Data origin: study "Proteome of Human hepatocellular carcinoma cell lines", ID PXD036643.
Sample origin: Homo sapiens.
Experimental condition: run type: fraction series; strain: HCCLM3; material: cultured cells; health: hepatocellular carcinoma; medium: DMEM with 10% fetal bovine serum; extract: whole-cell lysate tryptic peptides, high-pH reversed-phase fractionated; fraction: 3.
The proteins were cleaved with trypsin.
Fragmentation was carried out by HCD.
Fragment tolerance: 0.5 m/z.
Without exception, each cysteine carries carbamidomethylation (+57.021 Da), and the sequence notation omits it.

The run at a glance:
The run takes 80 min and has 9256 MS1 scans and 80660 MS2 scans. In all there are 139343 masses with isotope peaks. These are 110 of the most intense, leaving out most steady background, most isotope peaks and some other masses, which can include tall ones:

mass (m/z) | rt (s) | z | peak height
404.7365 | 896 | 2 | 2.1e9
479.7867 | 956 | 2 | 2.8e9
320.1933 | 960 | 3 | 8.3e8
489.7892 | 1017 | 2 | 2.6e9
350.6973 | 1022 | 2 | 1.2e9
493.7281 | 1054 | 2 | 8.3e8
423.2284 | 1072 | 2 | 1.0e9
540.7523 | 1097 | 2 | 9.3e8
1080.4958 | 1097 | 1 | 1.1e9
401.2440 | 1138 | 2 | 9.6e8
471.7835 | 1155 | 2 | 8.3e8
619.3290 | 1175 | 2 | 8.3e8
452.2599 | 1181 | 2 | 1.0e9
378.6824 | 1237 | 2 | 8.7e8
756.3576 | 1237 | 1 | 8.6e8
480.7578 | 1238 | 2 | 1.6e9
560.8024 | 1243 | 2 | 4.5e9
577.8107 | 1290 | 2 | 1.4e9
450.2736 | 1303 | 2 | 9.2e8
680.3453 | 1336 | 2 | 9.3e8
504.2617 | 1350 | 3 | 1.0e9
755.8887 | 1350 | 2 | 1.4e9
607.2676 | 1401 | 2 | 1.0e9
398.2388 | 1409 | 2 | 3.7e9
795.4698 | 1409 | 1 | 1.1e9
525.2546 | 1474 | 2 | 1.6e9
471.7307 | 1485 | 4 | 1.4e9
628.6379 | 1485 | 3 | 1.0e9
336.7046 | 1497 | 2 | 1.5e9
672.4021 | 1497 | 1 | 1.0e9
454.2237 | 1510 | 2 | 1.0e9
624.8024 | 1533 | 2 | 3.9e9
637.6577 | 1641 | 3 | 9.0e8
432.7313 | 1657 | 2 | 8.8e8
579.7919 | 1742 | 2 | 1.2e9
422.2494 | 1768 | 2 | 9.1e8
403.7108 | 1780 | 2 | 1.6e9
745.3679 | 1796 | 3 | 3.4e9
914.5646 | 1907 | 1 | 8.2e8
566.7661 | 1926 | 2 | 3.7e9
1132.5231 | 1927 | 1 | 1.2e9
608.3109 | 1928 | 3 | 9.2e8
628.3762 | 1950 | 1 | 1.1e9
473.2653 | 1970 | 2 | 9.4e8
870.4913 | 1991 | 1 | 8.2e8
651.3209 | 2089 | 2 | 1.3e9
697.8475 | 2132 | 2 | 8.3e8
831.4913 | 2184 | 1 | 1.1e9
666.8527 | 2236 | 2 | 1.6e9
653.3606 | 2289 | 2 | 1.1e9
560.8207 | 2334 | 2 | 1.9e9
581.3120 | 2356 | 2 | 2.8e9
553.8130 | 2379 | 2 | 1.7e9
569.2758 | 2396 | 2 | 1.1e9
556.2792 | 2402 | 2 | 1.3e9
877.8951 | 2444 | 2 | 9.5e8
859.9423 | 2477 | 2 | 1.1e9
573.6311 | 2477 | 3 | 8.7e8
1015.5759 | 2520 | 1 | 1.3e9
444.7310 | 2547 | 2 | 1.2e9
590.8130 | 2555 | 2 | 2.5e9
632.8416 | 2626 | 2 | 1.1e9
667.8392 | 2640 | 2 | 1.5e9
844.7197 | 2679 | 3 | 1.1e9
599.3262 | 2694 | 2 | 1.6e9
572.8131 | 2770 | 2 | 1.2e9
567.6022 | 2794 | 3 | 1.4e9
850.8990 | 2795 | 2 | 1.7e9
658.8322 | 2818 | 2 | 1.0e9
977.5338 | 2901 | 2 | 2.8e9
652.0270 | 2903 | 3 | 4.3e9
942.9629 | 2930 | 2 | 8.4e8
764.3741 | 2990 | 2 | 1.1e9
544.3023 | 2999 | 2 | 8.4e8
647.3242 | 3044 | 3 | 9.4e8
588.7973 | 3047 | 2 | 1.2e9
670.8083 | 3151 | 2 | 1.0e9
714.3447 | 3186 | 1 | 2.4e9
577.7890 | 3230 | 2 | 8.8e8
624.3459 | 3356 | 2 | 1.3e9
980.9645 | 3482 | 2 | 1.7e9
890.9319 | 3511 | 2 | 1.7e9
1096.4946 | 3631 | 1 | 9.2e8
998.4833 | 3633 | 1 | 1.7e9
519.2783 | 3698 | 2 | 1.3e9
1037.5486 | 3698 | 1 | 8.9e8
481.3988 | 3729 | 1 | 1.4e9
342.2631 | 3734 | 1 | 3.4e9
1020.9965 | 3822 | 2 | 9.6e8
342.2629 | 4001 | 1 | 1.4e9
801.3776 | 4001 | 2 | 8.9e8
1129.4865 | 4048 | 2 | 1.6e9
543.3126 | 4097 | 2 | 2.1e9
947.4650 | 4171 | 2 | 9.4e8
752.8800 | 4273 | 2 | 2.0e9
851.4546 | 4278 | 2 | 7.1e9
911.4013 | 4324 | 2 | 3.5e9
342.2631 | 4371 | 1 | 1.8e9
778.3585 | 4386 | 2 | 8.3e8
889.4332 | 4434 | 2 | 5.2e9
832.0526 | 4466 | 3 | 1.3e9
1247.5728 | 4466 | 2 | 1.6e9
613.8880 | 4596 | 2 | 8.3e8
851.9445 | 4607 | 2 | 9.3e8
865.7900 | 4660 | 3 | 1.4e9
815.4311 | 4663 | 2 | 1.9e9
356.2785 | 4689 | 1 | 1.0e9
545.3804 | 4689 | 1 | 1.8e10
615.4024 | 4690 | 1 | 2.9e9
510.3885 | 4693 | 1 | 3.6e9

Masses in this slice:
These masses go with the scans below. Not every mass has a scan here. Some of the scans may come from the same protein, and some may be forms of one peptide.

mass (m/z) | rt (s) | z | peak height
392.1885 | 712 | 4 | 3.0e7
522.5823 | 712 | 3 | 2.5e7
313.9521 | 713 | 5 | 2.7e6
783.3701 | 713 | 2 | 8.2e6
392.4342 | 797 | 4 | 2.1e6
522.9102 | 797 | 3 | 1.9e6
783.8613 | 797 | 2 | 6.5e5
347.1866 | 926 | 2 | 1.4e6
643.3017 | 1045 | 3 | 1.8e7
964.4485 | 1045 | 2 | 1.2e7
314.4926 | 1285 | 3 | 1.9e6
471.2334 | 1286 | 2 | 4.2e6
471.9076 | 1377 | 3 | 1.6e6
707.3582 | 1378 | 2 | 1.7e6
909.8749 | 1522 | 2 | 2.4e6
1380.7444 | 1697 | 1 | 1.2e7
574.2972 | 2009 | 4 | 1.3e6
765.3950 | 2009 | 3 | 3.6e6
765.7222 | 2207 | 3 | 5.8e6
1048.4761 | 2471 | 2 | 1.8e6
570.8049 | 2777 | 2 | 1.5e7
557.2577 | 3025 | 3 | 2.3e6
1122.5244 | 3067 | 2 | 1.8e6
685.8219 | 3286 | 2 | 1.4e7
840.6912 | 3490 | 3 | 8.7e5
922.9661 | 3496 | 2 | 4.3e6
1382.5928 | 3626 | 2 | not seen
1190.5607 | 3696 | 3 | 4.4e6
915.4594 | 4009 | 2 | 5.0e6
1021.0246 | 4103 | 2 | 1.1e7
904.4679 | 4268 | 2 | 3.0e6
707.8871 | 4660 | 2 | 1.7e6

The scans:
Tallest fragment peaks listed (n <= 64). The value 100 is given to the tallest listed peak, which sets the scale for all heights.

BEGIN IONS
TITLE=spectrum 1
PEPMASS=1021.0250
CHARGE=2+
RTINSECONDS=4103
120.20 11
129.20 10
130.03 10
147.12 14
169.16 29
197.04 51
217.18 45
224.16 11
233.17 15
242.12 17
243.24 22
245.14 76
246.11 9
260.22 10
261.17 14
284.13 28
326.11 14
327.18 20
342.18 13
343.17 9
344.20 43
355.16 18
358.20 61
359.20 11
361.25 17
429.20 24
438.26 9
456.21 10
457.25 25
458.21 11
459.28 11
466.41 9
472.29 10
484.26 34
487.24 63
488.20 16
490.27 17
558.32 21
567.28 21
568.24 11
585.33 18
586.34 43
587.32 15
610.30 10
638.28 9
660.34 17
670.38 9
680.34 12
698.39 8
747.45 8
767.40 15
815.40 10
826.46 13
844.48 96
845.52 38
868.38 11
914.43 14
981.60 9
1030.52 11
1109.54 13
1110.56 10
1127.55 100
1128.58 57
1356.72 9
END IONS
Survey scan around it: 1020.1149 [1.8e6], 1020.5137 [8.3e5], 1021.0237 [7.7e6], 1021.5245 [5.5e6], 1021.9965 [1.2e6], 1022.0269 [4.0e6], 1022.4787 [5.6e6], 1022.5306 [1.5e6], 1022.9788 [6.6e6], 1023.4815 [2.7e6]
Labelled peaks:
- y1 +K, 147.12
- y2 +L, 260.22
- y3 +T, 361.25
- y4 +E, 490.27
- y6 +GL, 660.34
- y7 +S, 747.45
- y8 +P, 844.48
- y9(2+) +E, 487.24
- y10 +G, 1030.52
- y11 +P, 1127.55
- y13 +ND, 1356.72
- b2 +VP, 197.04
- b3 +F, 344.20
- b4 +L, 457.25
- b5 +E, 586.34
- b8 +VND, 914.43
- y2-18, 242.12
- y2-17, 243.24
- y4-18, 472.29
- y5-18, 585.33
- y8-18, 826.46
- y11-18, 1109.54
- b3-18, 326.11
- a2, 169.16
- a4, 429.20
- a5, 558.32
- Imm-F, 120.20
- b5 iso1, 587.32
- y8 iso1, 845.52
- y11 iso1, 1128.58
Candidate peptides:
#1 VPFLEVNDPGEPSGLETLK	almost certain, 99%
From: Sulfotransferase 1A3 (SULT1A3, P0DMM9)

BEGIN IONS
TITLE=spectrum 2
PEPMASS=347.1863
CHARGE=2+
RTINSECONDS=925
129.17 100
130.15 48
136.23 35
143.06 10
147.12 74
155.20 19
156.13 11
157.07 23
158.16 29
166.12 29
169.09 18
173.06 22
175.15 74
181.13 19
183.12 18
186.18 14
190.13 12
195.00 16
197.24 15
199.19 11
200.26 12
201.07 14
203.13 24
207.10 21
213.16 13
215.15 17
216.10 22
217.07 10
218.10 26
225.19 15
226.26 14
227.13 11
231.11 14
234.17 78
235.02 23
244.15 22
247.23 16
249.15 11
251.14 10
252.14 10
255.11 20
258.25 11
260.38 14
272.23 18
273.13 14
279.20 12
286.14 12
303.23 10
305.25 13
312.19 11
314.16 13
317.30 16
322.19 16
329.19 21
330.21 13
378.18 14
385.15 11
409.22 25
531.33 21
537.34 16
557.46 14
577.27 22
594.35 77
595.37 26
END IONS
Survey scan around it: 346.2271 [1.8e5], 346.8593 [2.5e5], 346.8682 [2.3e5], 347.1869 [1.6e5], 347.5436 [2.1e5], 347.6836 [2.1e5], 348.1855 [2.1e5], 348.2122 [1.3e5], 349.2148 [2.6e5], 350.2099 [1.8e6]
Labelled peaks: nothing assigned
Candidate peptides: no peptide assigned

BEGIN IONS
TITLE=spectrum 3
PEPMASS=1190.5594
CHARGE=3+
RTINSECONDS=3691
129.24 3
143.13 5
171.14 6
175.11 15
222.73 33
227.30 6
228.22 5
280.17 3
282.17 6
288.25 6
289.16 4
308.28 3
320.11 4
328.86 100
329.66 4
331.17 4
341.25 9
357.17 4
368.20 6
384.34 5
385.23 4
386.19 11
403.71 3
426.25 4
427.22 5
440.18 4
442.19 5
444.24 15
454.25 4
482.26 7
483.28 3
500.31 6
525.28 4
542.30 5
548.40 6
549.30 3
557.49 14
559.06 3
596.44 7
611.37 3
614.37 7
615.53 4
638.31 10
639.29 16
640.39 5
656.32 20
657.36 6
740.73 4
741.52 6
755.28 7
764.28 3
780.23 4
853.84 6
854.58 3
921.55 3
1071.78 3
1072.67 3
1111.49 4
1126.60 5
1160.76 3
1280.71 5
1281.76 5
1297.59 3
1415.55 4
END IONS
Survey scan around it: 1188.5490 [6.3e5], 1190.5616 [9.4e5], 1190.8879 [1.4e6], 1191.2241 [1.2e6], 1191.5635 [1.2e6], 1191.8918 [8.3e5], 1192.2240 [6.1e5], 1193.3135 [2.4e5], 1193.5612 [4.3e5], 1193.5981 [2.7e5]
Labelled peaks:
- y1 +R, 175.11
- y2 +R, 331.17
- y3 +L, 444.24
- y3(2+), 222.73
- y4(2+) +D, 280.17
- y5 +P, 656.32
- y5(2+), 328.86
- y6(2+) +D, 386.19
- y9(2+) +QVD, 557.49
- b2 +AV, 171.14
- b4 +GE, 357.17
- b5 +P, 454.25
- b7 +MR, 741.52
- b12, 1280.71
- y4-17, 542.30
- y5-18, 638.31
- y5-17, 639.29
- a2, 143.13
- y5-17 iso1, 640.39
- y5 iso1, 657.36
- b12 iso1, 1281.76
Candidate peptides:
#1 AVGEPMRPLAEECCQLGLGLCDQVDDPDLRR	almost certain, 99%
From: Importin-4 (IPO4, Q8TEX9)

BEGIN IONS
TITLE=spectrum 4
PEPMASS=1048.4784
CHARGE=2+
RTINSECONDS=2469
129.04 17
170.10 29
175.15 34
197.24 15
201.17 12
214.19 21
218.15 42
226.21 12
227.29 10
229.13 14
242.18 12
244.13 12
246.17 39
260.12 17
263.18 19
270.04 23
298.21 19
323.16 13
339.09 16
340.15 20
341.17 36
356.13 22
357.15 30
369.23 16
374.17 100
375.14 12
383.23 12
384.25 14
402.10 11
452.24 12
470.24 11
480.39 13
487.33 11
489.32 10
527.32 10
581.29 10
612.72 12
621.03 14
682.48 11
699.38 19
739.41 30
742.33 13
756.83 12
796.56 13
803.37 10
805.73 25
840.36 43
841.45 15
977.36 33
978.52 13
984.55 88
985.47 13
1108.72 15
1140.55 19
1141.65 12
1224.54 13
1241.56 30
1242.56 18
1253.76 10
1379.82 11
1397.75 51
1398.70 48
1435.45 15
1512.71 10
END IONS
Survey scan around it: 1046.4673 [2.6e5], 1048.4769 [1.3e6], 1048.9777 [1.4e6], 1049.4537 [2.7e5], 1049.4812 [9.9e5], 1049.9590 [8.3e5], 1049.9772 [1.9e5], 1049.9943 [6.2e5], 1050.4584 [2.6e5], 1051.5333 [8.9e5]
Labelled peaks:
- y1 +R, 175.15
- y4 +YQD, 581.29
- y5 +T, 682.48
- y6 +G, 739.41
- y7 +T, 840.36
- y8 +H, 977.36
- y9 +Y, 1140.55
- y10 +T, 1241.56
- y12 +GV, 1397.75
- y13 +N[Deamidated], 1512.71
- y13(2+), 756.83
- b2 +NM, 246.17
- b3 +Q, 374.17
- b4 +L, 487.33
- b6 +PN[Deamidated], 699.38
- y10-17, 1224.54
- y14-18(2+), 796.56
- b2-17, 229.13
- b3-18, 356.13
- b3-17, 357.15
- b4-17, 470.24
- a2, 218.15
- b3 iso1, 375.14
- y7 iso1, 841.45
- y8 iso1, 978.52
- y9 iso1, 1141.65
- y10 iso1, 1242.56
- y12 iso1, 1398.70
Candidate peptides:
#1 NMQLPN[Deamidated]GVTYHTGTYQDR	almost certain, 98%
From: Mediator of RNA polymerase II transcription subunit 30 (MED30, Q96HR3)

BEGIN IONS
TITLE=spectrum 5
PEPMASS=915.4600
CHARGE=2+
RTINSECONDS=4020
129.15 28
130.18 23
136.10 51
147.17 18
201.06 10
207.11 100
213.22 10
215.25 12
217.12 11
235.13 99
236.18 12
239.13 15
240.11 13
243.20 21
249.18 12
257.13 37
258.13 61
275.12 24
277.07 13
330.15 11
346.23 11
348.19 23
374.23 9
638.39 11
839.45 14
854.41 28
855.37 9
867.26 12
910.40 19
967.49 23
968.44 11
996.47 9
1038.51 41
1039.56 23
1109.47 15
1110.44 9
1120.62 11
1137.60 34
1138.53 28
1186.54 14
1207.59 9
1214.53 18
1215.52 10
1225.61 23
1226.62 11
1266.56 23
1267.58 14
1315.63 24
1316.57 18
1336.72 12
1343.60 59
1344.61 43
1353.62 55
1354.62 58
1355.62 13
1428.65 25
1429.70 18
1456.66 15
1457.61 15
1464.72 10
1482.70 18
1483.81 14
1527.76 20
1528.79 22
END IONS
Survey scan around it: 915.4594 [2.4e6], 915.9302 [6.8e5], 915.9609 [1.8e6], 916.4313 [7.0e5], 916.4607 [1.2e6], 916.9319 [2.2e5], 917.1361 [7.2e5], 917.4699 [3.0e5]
Labelled peaks:
- y1 +K, 147.17
- y2 +Q, 275.12
- y3 +V, 374.23
- y5 +E[Cation:Na]L, 638.39
- y7 +SE, 854.41
- y8 +I, 967.49
- y9 +A, 1038.51
- y10 +V, 1137.60
- y11 +E, 1266.56
- y12 +S, 1353.62
- y13 +E, 1482.70
- b2 +AY, 235.13
- b3 +L, 348.19
- b12, 1343.60
- b13 +L, 1456.66
- y2-18, 257.13
- y2-17, 258.13
- y13-18, 1464.72
- b2-18, 217.12
- b3-18, 330.15
- a2, 207.11
- a12, 1315.63
- a13, 1428.65
- a14, 1527.76
- Imm-Y, 136.10
- y7 iso1, 855.37
- y8 iso1, 968.44
- y9 iso1, 1039.56
- y10 iso1, 1138.53
- y11 iso1, 1267.58
- b12 iso1, 1344.61
- y12 iso1, 1354.62
- b13 iso1, 1457.61
- y13 iso1, 1483.81
Candidate peptides:
#1 AYLESEVAISEELVQK and a sodium ion in place of a proton (+21.982 Da), position not fixed by the fragments	highly likely, 90%
From: Reticulon-4 (RTN4, Q9NQC3)

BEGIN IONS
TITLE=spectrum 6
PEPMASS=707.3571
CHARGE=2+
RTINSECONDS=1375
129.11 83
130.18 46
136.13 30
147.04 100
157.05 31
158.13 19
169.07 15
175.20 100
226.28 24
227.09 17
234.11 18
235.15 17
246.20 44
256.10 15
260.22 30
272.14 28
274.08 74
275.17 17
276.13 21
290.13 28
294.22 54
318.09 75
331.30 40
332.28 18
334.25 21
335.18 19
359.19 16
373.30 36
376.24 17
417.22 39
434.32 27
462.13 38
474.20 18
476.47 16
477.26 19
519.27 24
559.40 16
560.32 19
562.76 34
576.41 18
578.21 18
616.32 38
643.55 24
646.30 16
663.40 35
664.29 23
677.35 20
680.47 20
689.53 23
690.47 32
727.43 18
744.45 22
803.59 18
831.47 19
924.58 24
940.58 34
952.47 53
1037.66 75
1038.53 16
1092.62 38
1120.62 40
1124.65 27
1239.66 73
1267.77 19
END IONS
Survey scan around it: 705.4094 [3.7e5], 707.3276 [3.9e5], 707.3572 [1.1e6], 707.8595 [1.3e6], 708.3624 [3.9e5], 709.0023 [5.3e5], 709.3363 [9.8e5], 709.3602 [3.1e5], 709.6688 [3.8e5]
Labelled peaks:
- y2 +FK, 294.22
- y8, 940.58
- y9 +P, 1037.66
- y9(2+), 519.27
- y10 +S, 1124.65
- y10(2+), 562.76
- y11 +D, 1239.66
- b2 +SS, 175.20
- b3 +D, 290.13
- b5 +SP, 474.20
- b7 +PR, 727.43
- b9 +PQ, 952.47
- b11 +PA, 1120.62
- b12 +F, 1267.77
- y1-18, 129.11
- y2-18, 276.13
- b2-18, 157.05
- b3-18, 272.14
- b4-18, 359.19
- a2 or y1, 147.04
- y9 iso1, 1038.53
Candidate peptides:
#1 SSDSPPRPQPAFK	almost certain, 99%
From: Reticulon-4 (RTN4, Q9NQC3)

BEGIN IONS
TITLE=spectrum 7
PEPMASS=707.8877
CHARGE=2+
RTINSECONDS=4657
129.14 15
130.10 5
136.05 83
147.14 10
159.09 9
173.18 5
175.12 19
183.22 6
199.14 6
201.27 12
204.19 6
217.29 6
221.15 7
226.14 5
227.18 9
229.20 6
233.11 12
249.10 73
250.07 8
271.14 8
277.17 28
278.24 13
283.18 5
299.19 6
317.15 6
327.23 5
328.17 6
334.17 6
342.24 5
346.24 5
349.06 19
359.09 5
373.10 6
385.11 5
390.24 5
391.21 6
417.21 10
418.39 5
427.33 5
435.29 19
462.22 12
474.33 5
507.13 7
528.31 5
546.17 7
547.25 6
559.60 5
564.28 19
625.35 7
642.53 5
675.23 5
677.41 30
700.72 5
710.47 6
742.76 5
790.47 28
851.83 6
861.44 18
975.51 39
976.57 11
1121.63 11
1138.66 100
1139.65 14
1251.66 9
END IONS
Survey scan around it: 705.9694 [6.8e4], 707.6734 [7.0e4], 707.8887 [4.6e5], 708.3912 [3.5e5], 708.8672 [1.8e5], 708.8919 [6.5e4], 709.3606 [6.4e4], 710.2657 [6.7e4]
Labelled peaks:
- y1 +R, 175.12
- y3 +FI, 435.29
- y4 +E, 564.28
- y5 +I, 677.41
- y6 +L, 790.47
- y7 +A, 861.44
- y8 +N, 975.51
- y9 +Y, 1138.66
- y10 +I, 1251.66
- b2 +YI, 277.17
- b5 +YNA, 625.35
- y2-17, 271.14
- y3-18, 417.21
- y9-17, 1121.63
- a2, 249.10
- a6, 710.47
- y8 iso1, 976.57
- y9 iso1, 1139.65
Candidate peptides:
#1 YIYNALIEFIR	almost certain, 99%
From: Threonine--tRNA ligase 1, cytoplasmic (TARS1, P26639)

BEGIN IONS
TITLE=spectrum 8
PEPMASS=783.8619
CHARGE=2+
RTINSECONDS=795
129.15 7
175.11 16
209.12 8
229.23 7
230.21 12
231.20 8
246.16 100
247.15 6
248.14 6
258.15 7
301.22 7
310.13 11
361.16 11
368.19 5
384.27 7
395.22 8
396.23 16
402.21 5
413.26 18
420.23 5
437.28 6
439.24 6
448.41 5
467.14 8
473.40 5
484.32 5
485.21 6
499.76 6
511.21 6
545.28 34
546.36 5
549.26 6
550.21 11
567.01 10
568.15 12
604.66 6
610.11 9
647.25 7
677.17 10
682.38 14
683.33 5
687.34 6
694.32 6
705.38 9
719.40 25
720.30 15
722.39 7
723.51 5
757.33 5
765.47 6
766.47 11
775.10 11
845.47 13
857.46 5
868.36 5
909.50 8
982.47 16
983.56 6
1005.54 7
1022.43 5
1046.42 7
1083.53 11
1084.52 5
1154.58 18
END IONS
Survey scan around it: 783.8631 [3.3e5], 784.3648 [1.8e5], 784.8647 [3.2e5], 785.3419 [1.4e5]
Labelled peaks:
- y1 +R, 175.11
- y2 +A, 246.16
- y3 +N[Deamidated], 361.16
- y5 +PS, 545.28
- y6 +H, 682.38
- y7 +Y, 845.47
- y8 +H, 982.47
- y9 +T, 1083.53
- y10 +A, 1154.58
- b3 +QFH, 413.26
- b4 +A, 484.32
- b6 +TH, 722.39
- b8 +YH, 1022.43
- y2-17, 229.23
- b2-18, 258.15
- b3-18, 395.22
- b3-17, 396.23
- b4-17, 467.14
- b5-17, 568.15
- b6-17, 705.38
- b7-17, 868.36
- b8-17, 1005.54
- a2, 248.14
- a7, 857.46
- precursor-18(2+), 775.10
- y5 iso1, 546.36
- y6 iso1, 683.33
- y8 iso1, 983.56
- y9 iso1, 1084.52
Candidate peptides:
#1 QFHATHYHPSN[Deamidated]AR	almost certain, 98%
From: Presequence protease, mitochondrial (PITRM1, Q5JRX3)

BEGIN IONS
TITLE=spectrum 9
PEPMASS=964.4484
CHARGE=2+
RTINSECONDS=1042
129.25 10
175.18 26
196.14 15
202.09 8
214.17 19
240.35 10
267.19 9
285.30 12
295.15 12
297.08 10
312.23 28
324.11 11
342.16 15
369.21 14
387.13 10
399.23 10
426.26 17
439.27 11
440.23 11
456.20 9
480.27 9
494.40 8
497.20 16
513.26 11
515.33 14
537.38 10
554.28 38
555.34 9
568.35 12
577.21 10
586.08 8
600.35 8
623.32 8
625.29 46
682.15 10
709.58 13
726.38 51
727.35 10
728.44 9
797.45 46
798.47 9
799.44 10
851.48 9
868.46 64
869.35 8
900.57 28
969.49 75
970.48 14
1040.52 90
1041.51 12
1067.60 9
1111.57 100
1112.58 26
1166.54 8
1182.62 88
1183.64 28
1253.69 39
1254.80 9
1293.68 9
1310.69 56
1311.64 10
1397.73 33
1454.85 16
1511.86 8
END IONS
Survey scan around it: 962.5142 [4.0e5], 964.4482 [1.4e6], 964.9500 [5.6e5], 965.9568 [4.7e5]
Labelled peaks:
- y1 +R, 175.18
- y2 +H, 312.23
- y3 +Q, 440.23
- y4 +G, 497.20
- y5 +G, 554.28
- y6 +A, 625.29
- y7 +T, 726.38
- y8 +A, 797.45
- y9 +A, 868.46
- y10 +T, 969.49
- y11 +A, 1040.52
- y12 +A, 1111.57
- y13 +A, 1182.62
- y14 +A, 1253.69
- y15 +G, 1310.69
- y16 +S, 1397.73
- y17 +G, 1454.85
- y18 +G, 1511.86
- y2-17, 295.15
- y4-17, 480.27
- y9-17, 851.48
- y15-17, 1293.68
- b3-18, 214.17
- b5-18, 342.16
- b6-18, 399.23
- b7-18, 456.20
- b8-18, 513.26
- b9-18, 600.35
- b12-18, 799.44
- y5 iso1, 555.34
- y7 iso1, 727.35
- y8 iso1, 798.47
- y9 iso1, 869.35
- y10 iso1, 970.48
- y11 iso1, 1041.51
- y12 iso1, 1112.58
- y13 iso1, 1183.64
- y14 iso1, 1254.80
- y15 iso1, 1311.64
Candidate peptides:
#1 GSSAGGGGSGAAAATAATAGGQHR	almost certain, 99%
From: Interferon-related developmental regulator 1 (IFRD1, O00458)

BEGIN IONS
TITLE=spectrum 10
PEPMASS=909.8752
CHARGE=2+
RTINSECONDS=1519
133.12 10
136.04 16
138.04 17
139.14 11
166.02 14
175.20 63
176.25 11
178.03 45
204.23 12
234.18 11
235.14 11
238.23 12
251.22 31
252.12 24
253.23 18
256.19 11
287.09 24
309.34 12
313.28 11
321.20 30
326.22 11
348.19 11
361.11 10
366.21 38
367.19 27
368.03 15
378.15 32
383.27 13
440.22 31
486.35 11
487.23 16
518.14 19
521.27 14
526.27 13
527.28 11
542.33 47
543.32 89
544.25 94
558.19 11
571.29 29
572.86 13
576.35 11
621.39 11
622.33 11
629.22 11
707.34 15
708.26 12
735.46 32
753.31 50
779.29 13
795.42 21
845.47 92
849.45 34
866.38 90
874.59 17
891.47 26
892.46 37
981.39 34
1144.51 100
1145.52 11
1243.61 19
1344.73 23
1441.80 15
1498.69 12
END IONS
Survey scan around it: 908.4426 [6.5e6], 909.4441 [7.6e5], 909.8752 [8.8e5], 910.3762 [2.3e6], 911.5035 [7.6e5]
Labelled peaks:
- y1 +R, 175.20
- y3 +HA, 383.27
- y4 +G, 440.22
- y5 +M, 571.29
- y7 +SH, 795.42
- y8 +A, 866.38
- y9 +D, 981.39
- y10 +Y, 1144.51
- y10(2+), 572.86
- y11 +V, 1243.61
- y12 +T, 1344.73
- y13 +P, 1441.80
- y14 +G, 1498.69
- b2 +CC, 321.20
- b3 +G, 378.15
- b5 +PT, 576.35
- b5-18, 558.19
- a1, 133.12
- Imm-Y, 136.04
- y10 iso1, 1145.52
Candidate peptides:
#1 CCGPTVYDASHMGHAR	almost certain, 99%
From: Cysteine--tRNA ligase, cytoplasmic (CARS1, P49589)

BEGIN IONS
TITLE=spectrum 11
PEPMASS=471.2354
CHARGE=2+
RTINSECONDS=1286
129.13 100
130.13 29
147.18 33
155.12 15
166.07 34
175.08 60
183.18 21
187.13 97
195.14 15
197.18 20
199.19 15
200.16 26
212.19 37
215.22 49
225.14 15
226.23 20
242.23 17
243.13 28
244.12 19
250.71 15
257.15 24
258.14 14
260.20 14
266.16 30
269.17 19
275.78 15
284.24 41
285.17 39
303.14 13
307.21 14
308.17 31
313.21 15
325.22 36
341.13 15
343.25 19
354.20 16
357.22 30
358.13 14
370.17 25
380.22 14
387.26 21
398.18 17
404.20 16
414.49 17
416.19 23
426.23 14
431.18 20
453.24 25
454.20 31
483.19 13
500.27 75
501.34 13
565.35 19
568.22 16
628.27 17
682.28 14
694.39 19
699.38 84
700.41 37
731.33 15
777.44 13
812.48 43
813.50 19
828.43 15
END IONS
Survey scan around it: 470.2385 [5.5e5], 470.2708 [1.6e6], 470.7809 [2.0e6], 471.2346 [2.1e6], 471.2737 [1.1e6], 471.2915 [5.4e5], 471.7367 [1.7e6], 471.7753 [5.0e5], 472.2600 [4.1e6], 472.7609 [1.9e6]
Labelled peaks:
- y1 +K, 147.18
- y2 +H, 284.24
- y3 +F, 431.18
- y4 +H, 568.22
- y5 +M, 699.38
- y6 +E, 828.43
- b2 +LE, 243.13
- y1-18, 129.13
- y2-18, 266.16
- b2-18, 225.14
- b6-18, 777.44
- a2, 215.22
- y5 iso1, 700.41
Candidate peptides:
#1 LEMHFHK	almost certain, 99%
From: Interferon-related developmental regulator 1 (IFRD1, O00458)

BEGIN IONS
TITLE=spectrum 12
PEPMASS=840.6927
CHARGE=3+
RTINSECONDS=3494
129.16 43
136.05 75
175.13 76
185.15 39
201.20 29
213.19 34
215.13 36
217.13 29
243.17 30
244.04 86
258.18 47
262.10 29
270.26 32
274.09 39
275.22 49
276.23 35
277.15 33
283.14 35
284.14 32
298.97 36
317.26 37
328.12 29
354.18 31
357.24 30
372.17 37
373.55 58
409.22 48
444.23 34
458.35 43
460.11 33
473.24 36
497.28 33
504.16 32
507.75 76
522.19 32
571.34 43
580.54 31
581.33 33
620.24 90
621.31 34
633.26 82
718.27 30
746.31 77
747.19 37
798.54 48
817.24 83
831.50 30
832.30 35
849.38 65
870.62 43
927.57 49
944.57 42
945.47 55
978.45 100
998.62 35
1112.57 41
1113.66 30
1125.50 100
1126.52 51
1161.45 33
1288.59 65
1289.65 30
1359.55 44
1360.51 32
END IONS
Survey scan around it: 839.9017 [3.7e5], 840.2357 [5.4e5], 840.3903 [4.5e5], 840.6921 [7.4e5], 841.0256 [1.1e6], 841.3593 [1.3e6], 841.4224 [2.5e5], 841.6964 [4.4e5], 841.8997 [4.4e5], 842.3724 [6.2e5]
Labelled peaks:
- y1 +R, 175.13
- y2 +V, 274.09
- y4 +CW, 620.24
- y6 +ND, 849.38
- y7 +E, 978.45
- y8 +F, 1125.50
- y9 +Y, 1288.59
- y10 +A, 1359.55
- y15(2+), 944.57
- b2 +HH, 275.22
- b4 +DN, 504.16
- b5 +E, 633.26
- b5(2+), 317.26
- b6 +L, 746.31
- b7(2+) +A, 409.22
- b8 +Q, 945.47
- b8(2+), 473.24
- b10 +SE, 1161.45
- b10(2+), 581.33
- b3-18, 372.17
- Imm-Y, 136.05
- y4 iso1, 621.31
- b6 iso1, 747.19
- y8 iso1, 1126.52
- y9 iso1, 1289.65
- y10 iso1, 1360.51
Candidate peptides:
#1 HHDNELAQSEAYFENDCWVR	almost certain, 99%
From: Cysteine--tRNA ligase, cytoplasmic (CARS1, P49589)

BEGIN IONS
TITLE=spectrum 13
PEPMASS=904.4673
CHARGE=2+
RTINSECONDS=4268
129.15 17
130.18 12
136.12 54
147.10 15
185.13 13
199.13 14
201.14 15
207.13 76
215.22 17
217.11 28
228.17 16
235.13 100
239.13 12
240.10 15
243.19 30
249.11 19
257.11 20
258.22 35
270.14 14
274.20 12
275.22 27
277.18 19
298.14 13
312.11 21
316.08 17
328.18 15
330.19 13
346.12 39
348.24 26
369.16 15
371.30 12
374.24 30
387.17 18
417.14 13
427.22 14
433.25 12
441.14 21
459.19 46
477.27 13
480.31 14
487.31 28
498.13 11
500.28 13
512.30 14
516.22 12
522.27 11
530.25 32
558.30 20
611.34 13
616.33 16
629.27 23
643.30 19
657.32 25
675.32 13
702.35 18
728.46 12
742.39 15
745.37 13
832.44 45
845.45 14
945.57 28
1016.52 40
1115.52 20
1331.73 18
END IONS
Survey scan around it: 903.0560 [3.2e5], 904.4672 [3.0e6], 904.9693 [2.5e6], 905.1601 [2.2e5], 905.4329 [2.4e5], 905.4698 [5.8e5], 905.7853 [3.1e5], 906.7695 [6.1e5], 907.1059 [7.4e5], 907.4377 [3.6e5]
Relative to scan 5, this peptide measures about 21.99 Da lighter. The peaks in common include that scan's b2, b3, y1, y2 and y3. Moved by the same mass: that scan's y5 to 616.33, y7 to 832.44, y8 to 945.57, y9 to 1016.52, y10 to 1115.52.
Labelled peaks:
- y1 +K, 147.10
- y2 +Q, 275.22
- y3 +V, 374.24
- y4 +L, 487.31
- y5 +E, 616.33
- y6 +E, 745.37
- y7 +S, 832.44
- y8 +I, 945.57
- y9 +A, 1016.52
- y10 +V, 1115.52
- y10(2+), 558.30
- y12 +SE, 1331.73
- b2 +AY, 235.13
- b3 +L, 348.24
- b4 +E, 477.27
- y1-18, 129.15
- y2-18, 257.11
- b2-18, 217.11
- b3-18, 330.19
- b4-18, 459.19
- b6-18, 675.32
- b8-18, 845.45
- a2, 207.13
- Imm-Y, 136.12
Candidate peptides:
#1 AYLESEVAISEELVQK	almost certain, 99%
From: Reticulon-4 (RTN4, Q9NQC3)

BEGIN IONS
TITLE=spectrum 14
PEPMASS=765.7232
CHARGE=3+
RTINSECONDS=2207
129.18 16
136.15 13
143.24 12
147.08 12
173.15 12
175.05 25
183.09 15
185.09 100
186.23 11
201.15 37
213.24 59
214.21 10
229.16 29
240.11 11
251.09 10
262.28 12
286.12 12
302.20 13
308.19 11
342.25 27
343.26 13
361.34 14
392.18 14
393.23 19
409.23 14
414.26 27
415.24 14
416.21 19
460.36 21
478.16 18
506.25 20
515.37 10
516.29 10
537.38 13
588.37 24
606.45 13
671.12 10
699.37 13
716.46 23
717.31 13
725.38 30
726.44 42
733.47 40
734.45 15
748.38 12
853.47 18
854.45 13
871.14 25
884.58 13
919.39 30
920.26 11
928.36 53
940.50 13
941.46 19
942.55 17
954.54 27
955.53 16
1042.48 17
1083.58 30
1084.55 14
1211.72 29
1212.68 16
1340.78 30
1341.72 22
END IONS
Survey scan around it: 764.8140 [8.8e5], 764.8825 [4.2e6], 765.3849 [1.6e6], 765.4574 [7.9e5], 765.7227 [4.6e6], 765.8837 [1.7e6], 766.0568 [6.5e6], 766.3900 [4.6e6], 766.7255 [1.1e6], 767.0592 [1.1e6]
Labelled peaks:
- y1 +R, 175.05
- y2 +S, 262.28
- y3 +V, 361.34
- y4 +V, 460.36
- y5 +Q, 588.37
- y6 +Q, 716.46
- y7 +H, 853.47
- y8 +T, 954.54
- y9 +E, 1083.58
- y10 +K, 1211.72
- y10(2+), 606.45
- y11 +E, 1340.78
- y11(2+), 671.12
- y16(2+), 928.36
- b2 +LV, 213.24
- b3 +E, 342.25
- b7-17, 725.38
- a2, 185.09
- y6 iso1, 717.31
Candidate peptides:
#1 LVEVN[Deamidated]GENVEKETHQQVVSR	more likely than not, 70%
#2 LVEVNGEN[Deamidated]VEKETHQQVVSR	less likely, 20%
Localization is not certain.
From: Na(+)/H(+) exchange regulatory cofactor NHE-RF1 (NHERF1, O14745)

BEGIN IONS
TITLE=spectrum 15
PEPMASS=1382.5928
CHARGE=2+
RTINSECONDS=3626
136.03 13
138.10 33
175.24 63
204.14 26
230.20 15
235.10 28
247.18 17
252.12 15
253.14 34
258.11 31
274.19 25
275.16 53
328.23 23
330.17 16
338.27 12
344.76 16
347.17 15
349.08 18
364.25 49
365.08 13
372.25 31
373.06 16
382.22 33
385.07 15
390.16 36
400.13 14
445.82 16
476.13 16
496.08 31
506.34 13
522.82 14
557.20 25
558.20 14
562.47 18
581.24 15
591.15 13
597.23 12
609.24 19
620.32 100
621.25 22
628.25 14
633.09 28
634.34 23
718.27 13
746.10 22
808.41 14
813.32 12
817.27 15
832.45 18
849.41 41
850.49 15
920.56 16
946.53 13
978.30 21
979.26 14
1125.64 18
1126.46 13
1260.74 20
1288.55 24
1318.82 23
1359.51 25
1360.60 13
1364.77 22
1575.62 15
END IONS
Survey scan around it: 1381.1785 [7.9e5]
Relative to scan 12, the neutral mass is about 244.11 Da heavier. The peaks in common include that scan's y1, y2, y4, y6, y7, y8, y9 and y10.
Labelled peaks:
- y1 +R, 175.24
- y2 +V, 274.19
- y4 +CW, 620.32
- y6 +ND, 849.41
- y7 +E, 978.30
- y8 +F, 1125.64
- y9 +Y, 1288.55
- y10 +A, 1359.51
- y12 +SE, 1575.62
- y20(2+), 1260.74
- b3 +FPH, 382.22
- b5 +HD, 634.34
- y5-17, 718.27
- y6-17, 832.45
- b3-18, 364.25
- Imm-Y, 136.03
- b3-18 iso1, 365.08
- y4 iso1, 621.25
- y6 iso1, 850.49
- y7 iso1, 979.26
- y8 iso1, 1126.46
- y10 iso1, 1360.60
Candidate peptides:
#1 FPHHDNELAQSEAYFENDCWVR	almost certain, 99%
From: Cysteine--tRNA ligase, cytoplasmic (CARS1, P49589)

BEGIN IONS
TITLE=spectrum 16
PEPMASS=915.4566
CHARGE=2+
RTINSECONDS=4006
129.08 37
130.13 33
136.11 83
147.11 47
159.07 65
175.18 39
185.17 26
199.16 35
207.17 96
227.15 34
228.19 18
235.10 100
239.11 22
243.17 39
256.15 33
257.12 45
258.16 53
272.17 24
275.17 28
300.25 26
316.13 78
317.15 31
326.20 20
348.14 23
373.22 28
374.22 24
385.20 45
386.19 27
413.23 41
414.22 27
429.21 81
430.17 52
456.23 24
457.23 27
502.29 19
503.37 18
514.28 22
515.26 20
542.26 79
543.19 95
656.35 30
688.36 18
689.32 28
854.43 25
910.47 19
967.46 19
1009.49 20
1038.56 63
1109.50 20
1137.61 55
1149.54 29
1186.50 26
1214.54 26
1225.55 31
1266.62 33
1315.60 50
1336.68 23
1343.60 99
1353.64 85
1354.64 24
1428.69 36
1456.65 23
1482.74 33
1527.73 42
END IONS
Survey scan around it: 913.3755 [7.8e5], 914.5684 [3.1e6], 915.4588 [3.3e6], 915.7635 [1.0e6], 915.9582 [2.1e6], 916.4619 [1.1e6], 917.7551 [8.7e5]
Same precursor as scan 5 and at about the same time. Shared peaks include that scan's y3, y7, y8, y9, y10, y11, y12 and y13.
Labelled peaks:
- y1 +K, 147.11
- y2 +Q, 275.17
- y3 +V, 374.22
- y7, 854.43
- y8 +I, 967.46
- y9 +A, 1038.56
- y10 +V, 1137.61
- y11 +E, 1266.62
- y12 +S, 1353.64
- y13 +E, 1482.74
- b2 +AY, 235.10
- b3 +L, 348.14
- b12, 1343.60
- b13 +L, 1456.65
- y1-18, 129.08
- y2-18, 257.12
- y2-17, 258.16
- y12-17, 1336.68
- a2, 207.17
- Imm-Y, 136.11
- y12 iso1, 1354.64
Candidate peptides:
#1 AYLESEVAISEELVQK + a sodium ion in place of a proton (+21.982 Da) (site open)	highly likely, 90%
From: Reticulon-4 (RTN4, Q9NQC3)

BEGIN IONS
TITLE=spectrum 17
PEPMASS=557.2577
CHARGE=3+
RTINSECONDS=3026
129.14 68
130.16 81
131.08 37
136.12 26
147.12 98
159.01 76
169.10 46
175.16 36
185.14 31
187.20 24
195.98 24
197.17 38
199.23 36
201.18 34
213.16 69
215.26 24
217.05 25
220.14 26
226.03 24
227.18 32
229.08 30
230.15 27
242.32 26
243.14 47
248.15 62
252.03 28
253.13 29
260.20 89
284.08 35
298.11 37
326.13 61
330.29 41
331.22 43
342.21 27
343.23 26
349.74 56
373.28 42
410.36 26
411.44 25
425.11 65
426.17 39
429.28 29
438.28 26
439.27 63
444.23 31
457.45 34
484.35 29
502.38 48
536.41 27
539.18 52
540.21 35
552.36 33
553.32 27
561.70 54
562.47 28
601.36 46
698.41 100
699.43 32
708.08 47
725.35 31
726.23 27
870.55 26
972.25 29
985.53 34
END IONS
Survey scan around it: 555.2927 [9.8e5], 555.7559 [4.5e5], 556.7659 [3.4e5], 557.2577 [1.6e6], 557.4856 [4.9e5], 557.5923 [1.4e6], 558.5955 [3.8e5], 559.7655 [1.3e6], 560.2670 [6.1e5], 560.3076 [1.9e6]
Labelled peaks:
- y1 +K, 147.12
- y2 +L, 260.20
- y3 +L, 373.28
- y3(2+), 187.20
- y4 +E, 502.38
- y5 +V, 601.36
- y6 +P, 698.41
- y8 +GD, 870.55
- y9 +D, 985.53
- y10(2+) +H, 561.70
- b2 +SC, 248.15
- b7(2+), 429.28
- b8 +D, 972.25
- y1-18, 129.14
- a2, 220.14
- y4-18 or y9-18(2+), 484.35
- Imm-W, 159.01
- y6 iso1, 699.43
Candidate peptides:
#1 SCWNHDGDPVELLK	almost certain, 99%
From: Presequence protease, mitochondrial (PITRM1, Q5JRX3)

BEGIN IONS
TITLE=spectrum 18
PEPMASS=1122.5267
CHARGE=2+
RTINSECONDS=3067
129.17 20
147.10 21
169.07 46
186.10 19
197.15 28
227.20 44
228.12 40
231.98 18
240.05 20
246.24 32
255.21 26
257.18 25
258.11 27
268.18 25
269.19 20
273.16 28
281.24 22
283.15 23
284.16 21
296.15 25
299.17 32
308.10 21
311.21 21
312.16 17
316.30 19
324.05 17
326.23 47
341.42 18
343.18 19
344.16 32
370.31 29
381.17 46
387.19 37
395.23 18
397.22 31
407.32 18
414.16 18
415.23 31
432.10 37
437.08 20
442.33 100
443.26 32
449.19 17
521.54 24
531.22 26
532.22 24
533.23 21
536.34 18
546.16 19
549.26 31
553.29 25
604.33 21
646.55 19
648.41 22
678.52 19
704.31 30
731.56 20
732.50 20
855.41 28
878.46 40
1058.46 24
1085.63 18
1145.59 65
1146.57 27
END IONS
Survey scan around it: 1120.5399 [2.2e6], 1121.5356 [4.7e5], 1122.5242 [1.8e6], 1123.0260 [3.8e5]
Labelled peaks:
- y1 +K, 147.10
- y2 +V, 246.24
- y4 +PV, 442.33
- y7 +FCE, 878.46
- y10 +PAV, 1145.59
- b4, 273.16
- b5 +A, 344.16
- b6 +A, 415.23
- y1-18, 129.17
- b4-18, 255.21
- b5-18, 326.23
- b6-18, 397.22
- b11-18, 855.41
- a6, 387.19
- y4 iso1, 443.26
- y10 iso1, 1146.57
Candidate peptides:
#1 ASGGAACSGPGPEPAVFCEPVVK	highly likely, 90%
From: 2',5'-phosphodiesterase 12 (PDE12, Q6L8Q7)

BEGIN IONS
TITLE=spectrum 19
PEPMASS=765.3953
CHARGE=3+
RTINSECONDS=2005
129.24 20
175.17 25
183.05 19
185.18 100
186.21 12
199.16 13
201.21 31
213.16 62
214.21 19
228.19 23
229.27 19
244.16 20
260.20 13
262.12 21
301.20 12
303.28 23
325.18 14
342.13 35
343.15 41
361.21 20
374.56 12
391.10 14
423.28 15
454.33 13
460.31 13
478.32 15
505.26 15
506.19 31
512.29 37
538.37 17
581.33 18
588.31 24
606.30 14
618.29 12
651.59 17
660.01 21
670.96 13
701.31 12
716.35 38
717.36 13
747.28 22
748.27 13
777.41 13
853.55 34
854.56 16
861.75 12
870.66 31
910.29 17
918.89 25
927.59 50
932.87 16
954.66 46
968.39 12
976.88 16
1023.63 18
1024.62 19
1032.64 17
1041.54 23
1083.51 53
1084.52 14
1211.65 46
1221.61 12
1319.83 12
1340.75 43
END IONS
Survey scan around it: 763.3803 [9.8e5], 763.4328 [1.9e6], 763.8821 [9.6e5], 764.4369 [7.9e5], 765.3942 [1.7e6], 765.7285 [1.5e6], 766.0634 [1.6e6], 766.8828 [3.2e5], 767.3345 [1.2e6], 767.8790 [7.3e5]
Labelled peaks:
- y1 +R, 175.17
- y2 +S, 262.12
- y3 +V, 361.21
- y4 +V, 460.31
- y5 +Q, 588.31
- y6 +Q, 716.35
- y7 +H, 853.55
- y13(2+), 777.41
- y15(2+) +GE, 870.66
- y16(2+) +N, 927.59
- y17(2+) +V, 976.88
- y18(2+) +E, 1041.54
- b2 +LV, 213.16
- b3 +E, 342.13
- y2-18, 244.16
- y18-18(2+), 1032.64
- b4-18, 423.28
- b5-17, 538.37
- a2, 185.18
- y10(2+) or b11(2+), 606.30
- y11(2+) or b12(2+), 670.96
- y8 or b9, 954.66
- y9 or b10, 1083.51
- y10 or b11, 1211.65
- y11 or b12, 1340.75
- y6 iso1, 717.36
- y7 iso1, 854.56
Candidate peptides:
#1 LVEVNGENVEKETHQQVVSR	almost certain, 99%
From: Na(+)/H(+) exchange regulatory cofactor NHE-RF1 (NHERF1, O14745)

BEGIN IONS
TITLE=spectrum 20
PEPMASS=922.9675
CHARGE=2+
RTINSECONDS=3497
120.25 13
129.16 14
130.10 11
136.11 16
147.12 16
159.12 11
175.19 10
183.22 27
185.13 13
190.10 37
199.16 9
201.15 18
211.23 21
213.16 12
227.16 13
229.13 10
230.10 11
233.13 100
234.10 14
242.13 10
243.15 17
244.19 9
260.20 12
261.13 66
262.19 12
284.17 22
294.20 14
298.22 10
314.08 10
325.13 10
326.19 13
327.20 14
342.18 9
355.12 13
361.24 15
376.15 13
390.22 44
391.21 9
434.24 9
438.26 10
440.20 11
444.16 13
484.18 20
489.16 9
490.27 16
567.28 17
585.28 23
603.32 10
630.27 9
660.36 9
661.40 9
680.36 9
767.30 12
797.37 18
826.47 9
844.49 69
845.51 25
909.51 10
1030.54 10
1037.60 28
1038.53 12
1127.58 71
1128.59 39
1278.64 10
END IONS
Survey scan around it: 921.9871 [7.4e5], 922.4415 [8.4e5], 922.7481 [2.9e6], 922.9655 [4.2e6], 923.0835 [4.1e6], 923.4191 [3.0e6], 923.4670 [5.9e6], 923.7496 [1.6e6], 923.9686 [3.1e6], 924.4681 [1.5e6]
Relative to scan 1, the neutral mass is about 196.12 Da lighter. The peaks in common include scan 1's y1, y2, y3, y4, y6, y8, y10 and y11. Shifted by that mass: that scan's b4 to 261.13 (b2 here), b5 to 390.22 (b3 here).
Labelled peaks:
- y1 +K, 147.12
- y2 +L, 260.20
- y3 +T, 361.24
- y4 +E, 490.27
- y6 +GL, 660.36
- y8 +PS, 844.49
- y10 +GE, 1030.54
- y11 +P, 1127.58
- b2 +FL, 261.13
- b3 +E, 390.22
- b4 +V, 489.16
- y1-18, 129.16
- y2-18, 242.13
- y8-18, 826.47
- b5-18, 585.28
- b7-18, 797.37
- a2, 233.13
- b2-18 or y2-17, 243.15
- b5 or y5, 603.32
- b3 iso1, 391.21
- y8 iso1, 845.51
- y11 iso1, 1128.59
Candidate peptides:
#1 FLEVNDPGEPSGLETLK	almost certain, 99%
From: Sulfotransferase 1A3 (SULT1A3, P0DMM9)

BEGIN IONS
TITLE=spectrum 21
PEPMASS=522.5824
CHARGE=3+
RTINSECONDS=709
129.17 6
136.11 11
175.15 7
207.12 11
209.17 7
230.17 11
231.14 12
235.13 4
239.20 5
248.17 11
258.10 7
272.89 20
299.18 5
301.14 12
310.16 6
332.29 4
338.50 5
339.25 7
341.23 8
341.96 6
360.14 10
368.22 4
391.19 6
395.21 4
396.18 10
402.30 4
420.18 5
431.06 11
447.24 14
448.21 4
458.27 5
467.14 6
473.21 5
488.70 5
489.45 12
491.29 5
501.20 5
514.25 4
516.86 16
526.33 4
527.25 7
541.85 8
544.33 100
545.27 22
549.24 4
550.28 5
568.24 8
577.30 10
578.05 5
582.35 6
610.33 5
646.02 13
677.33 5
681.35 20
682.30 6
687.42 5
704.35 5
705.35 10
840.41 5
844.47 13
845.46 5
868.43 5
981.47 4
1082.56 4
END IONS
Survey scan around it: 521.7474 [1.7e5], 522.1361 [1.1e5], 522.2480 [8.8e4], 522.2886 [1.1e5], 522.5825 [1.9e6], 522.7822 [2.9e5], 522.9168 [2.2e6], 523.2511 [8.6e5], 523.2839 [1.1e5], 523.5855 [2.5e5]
Labelled peaks:
- y1 +R, 175.15
- y3 +NA, 360.14
- y4 +S, 447.24
- y5 +P, 544.33
- y5(2+), 272.89
- y6 +H, 681.35
- y6(2+), 341.23
- y7 +Y, 844.47
- y8 +H, 981.47
- y8(2+), 491.29
- y9 +T, 1082.56
- y9(2+), 541.85
- y10(2+) +A, 577.30
- y11(2+) +H, 646.02
- y11(3+), 431.06
- b3(2+) +QFH, 207.12
- y5-18, 526.33
- y5-17, 527.25
- b2-18, 258.10
- b3-18, 395.21
- b3-17, 396.18
- b6-18, 704.35
- b6-17, 705.35
- b7-17, 868.43
- a2, 248.17
- b5-17 or y10-18(2+), 568.24
- precursor-18(3+), 516.86
- Imm-Y, 136.11
- y4 iso1, 448.21
- y5 iso1, 545.27
- y6 iso1, 682.30
- y7 iso1, 845.46
Candidate peptides:
#1 QFHATHYHPSNAR	almost certain, 99%
From: Presequence protease, mitochondrial (PITRM1, Q5JRX3)

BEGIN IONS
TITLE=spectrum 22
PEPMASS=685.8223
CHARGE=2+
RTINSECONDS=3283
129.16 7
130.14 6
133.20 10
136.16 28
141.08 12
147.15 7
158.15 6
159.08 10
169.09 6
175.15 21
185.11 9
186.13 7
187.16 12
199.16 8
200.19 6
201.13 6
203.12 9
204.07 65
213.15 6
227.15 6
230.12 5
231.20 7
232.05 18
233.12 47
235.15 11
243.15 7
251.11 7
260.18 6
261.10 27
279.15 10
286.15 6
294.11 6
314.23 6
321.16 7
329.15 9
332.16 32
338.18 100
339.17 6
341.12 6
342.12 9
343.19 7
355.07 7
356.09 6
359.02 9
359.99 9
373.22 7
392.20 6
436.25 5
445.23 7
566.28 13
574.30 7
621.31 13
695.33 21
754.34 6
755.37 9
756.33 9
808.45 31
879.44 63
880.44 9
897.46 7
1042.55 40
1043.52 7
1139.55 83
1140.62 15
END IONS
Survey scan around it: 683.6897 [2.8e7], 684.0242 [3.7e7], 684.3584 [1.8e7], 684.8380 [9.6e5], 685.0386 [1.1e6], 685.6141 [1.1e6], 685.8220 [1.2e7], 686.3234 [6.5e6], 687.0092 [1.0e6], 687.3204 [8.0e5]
Labelled peaks:
- y1 +R, 175.15
- y2 +Y, 338.18
- y4 +LD, 566.28
- y5 +E, 695.33
- y6 +L, 808.45
- y7 +A, 879.44
- y8 +Y, 1042.55
- y9 +P, 1139.55
- b2 +CA, 232.05
- b3 +P, 329.15
- y1-17, 158.15
- y2-17, 321.16
- y3-17, 436.25
- a2, 204.07
- Imm-Y, 136.16
- y7 iso1, 880.44
- y8 iso1, 1043.52
- y9 iso1, 1140.62
Candidate peptides:
#1 CAPYALELDYR	almost certain, 99%
From: 2',5'-phosphodiesterase 12 (PDE12, Q6L8Q7)

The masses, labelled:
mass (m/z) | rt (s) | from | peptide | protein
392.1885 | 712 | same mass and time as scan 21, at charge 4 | QFHATHYHPSNAR | PITRM1
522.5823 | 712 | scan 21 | QFHATHYHPSNAR | PITRM1
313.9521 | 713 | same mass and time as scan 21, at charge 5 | QFHATHYHPSNAR | PITRM1
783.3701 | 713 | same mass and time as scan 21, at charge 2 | QFHATHYHPSNAR | PITRM1
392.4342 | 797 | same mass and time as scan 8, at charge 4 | QFHATHYHPSN[Deamidated]AR | PITRM1
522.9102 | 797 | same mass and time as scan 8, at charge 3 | QFHATHYHPSN[Deamidated]AR | PITRM1
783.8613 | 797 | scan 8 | QFHATHYHPSN[Deamidated]AR | PITRM1
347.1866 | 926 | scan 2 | no label | -
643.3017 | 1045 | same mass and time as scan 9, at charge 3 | GSSAGGGGSGAAAATAATAGGQHR | IFRD1
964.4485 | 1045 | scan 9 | GSSAGGGGSGAAAATAATAGGQHR | IFRD1
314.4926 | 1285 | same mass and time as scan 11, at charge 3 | LEMHFHK | IFRD1
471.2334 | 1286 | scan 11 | LEMHFHK | IFRD1
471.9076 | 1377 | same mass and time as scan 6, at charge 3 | SSDSPPRPQPAFK | RTN4
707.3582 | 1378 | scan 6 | SSDSPPRPQPAFK | RTN4
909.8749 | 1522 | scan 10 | CCGPTVYDASHMGHAR | CARS1
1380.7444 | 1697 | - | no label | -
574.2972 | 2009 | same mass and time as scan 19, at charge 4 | LVEVNGENVEKETHQQVVSR | NHERF1
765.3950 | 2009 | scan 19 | LVEVNGENVEKETHQQVVSR | NHERF1
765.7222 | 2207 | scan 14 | LVEVN[Deamidated]GENVEKETHQQVVSR (site uncertain) | NHERF1
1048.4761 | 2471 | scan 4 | NMQLPN[Deamidated]GVTYHTGTYQDR | MED30
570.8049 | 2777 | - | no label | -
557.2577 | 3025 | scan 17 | SCWNHDGDPVELLK | PITRM1
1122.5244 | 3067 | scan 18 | ASGGAACSGPGPEPAVFCEPVVK | PDE12
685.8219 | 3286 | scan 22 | CAPYALELDYR | PDE12
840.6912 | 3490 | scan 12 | HHDNELAQSEAYFENDCWVR | CARS1
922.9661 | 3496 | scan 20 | FLEVNDPGEPSGLETLK | SULT1A3
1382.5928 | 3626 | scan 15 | FPHHDNELAQSEAYFENDCWVR | CARS1
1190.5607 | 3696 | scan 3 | AVGEPMRPLAEECCQLGLGLCDQVDDPDLRR | IPO4
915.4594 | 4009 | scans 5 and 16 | AYLESEVAISEELVQK plus a sodium ion in place of a proton (+21.982 Da), site not determined | RTN4
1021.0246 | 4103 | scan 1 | VPFLEVNDPGEPSGLETLK | SULT1A3
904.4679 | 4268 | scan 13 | AYLESEVAISEELVQK | RTN4
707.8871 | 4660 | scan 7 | YIYNALIEFIR | TARS1

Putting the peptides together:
- Scans 1 and 20: 2 peptides of Sulfotransferase 1A3 (SULT1A3, P0DMM9). These scans cover residues 79-97 of its 295 residues.
- Scans 5, 6, 13 and 16: 2 peptides of Reticulon-4 (RTN4, Q9NQC3). These scans cover residues 12-24 and 1075-1090 of its 1192 residues.
- Scans 8, 17 and 21: 2 peptides of Presequence protease, mitochondrial (PITRM1, Q5JRX3). These scans cover residues 252-264 and 453-466 of its 1037 residues.
- Scans 9 and 11: 2 peptides of Interferon-related developmental regulator 1 (IFRD1, O00458). These scans cover residues 13-36 and 264-270 of its 451 residues.
- Scans 10, 12 and 15: 3 peptides of Cysteine--tRNA ligase, cytoplasmic (CARS1, P49589). These scans cover residues 54-69 and 371-392 of its 748 residues.
- Scans 18 and 22: 2 peptides of 2',5'-phosphodiesterase 12 (PDE12, Q6L8Q7). These scans cover residues 102-124 and 321-331 of its 609 residues.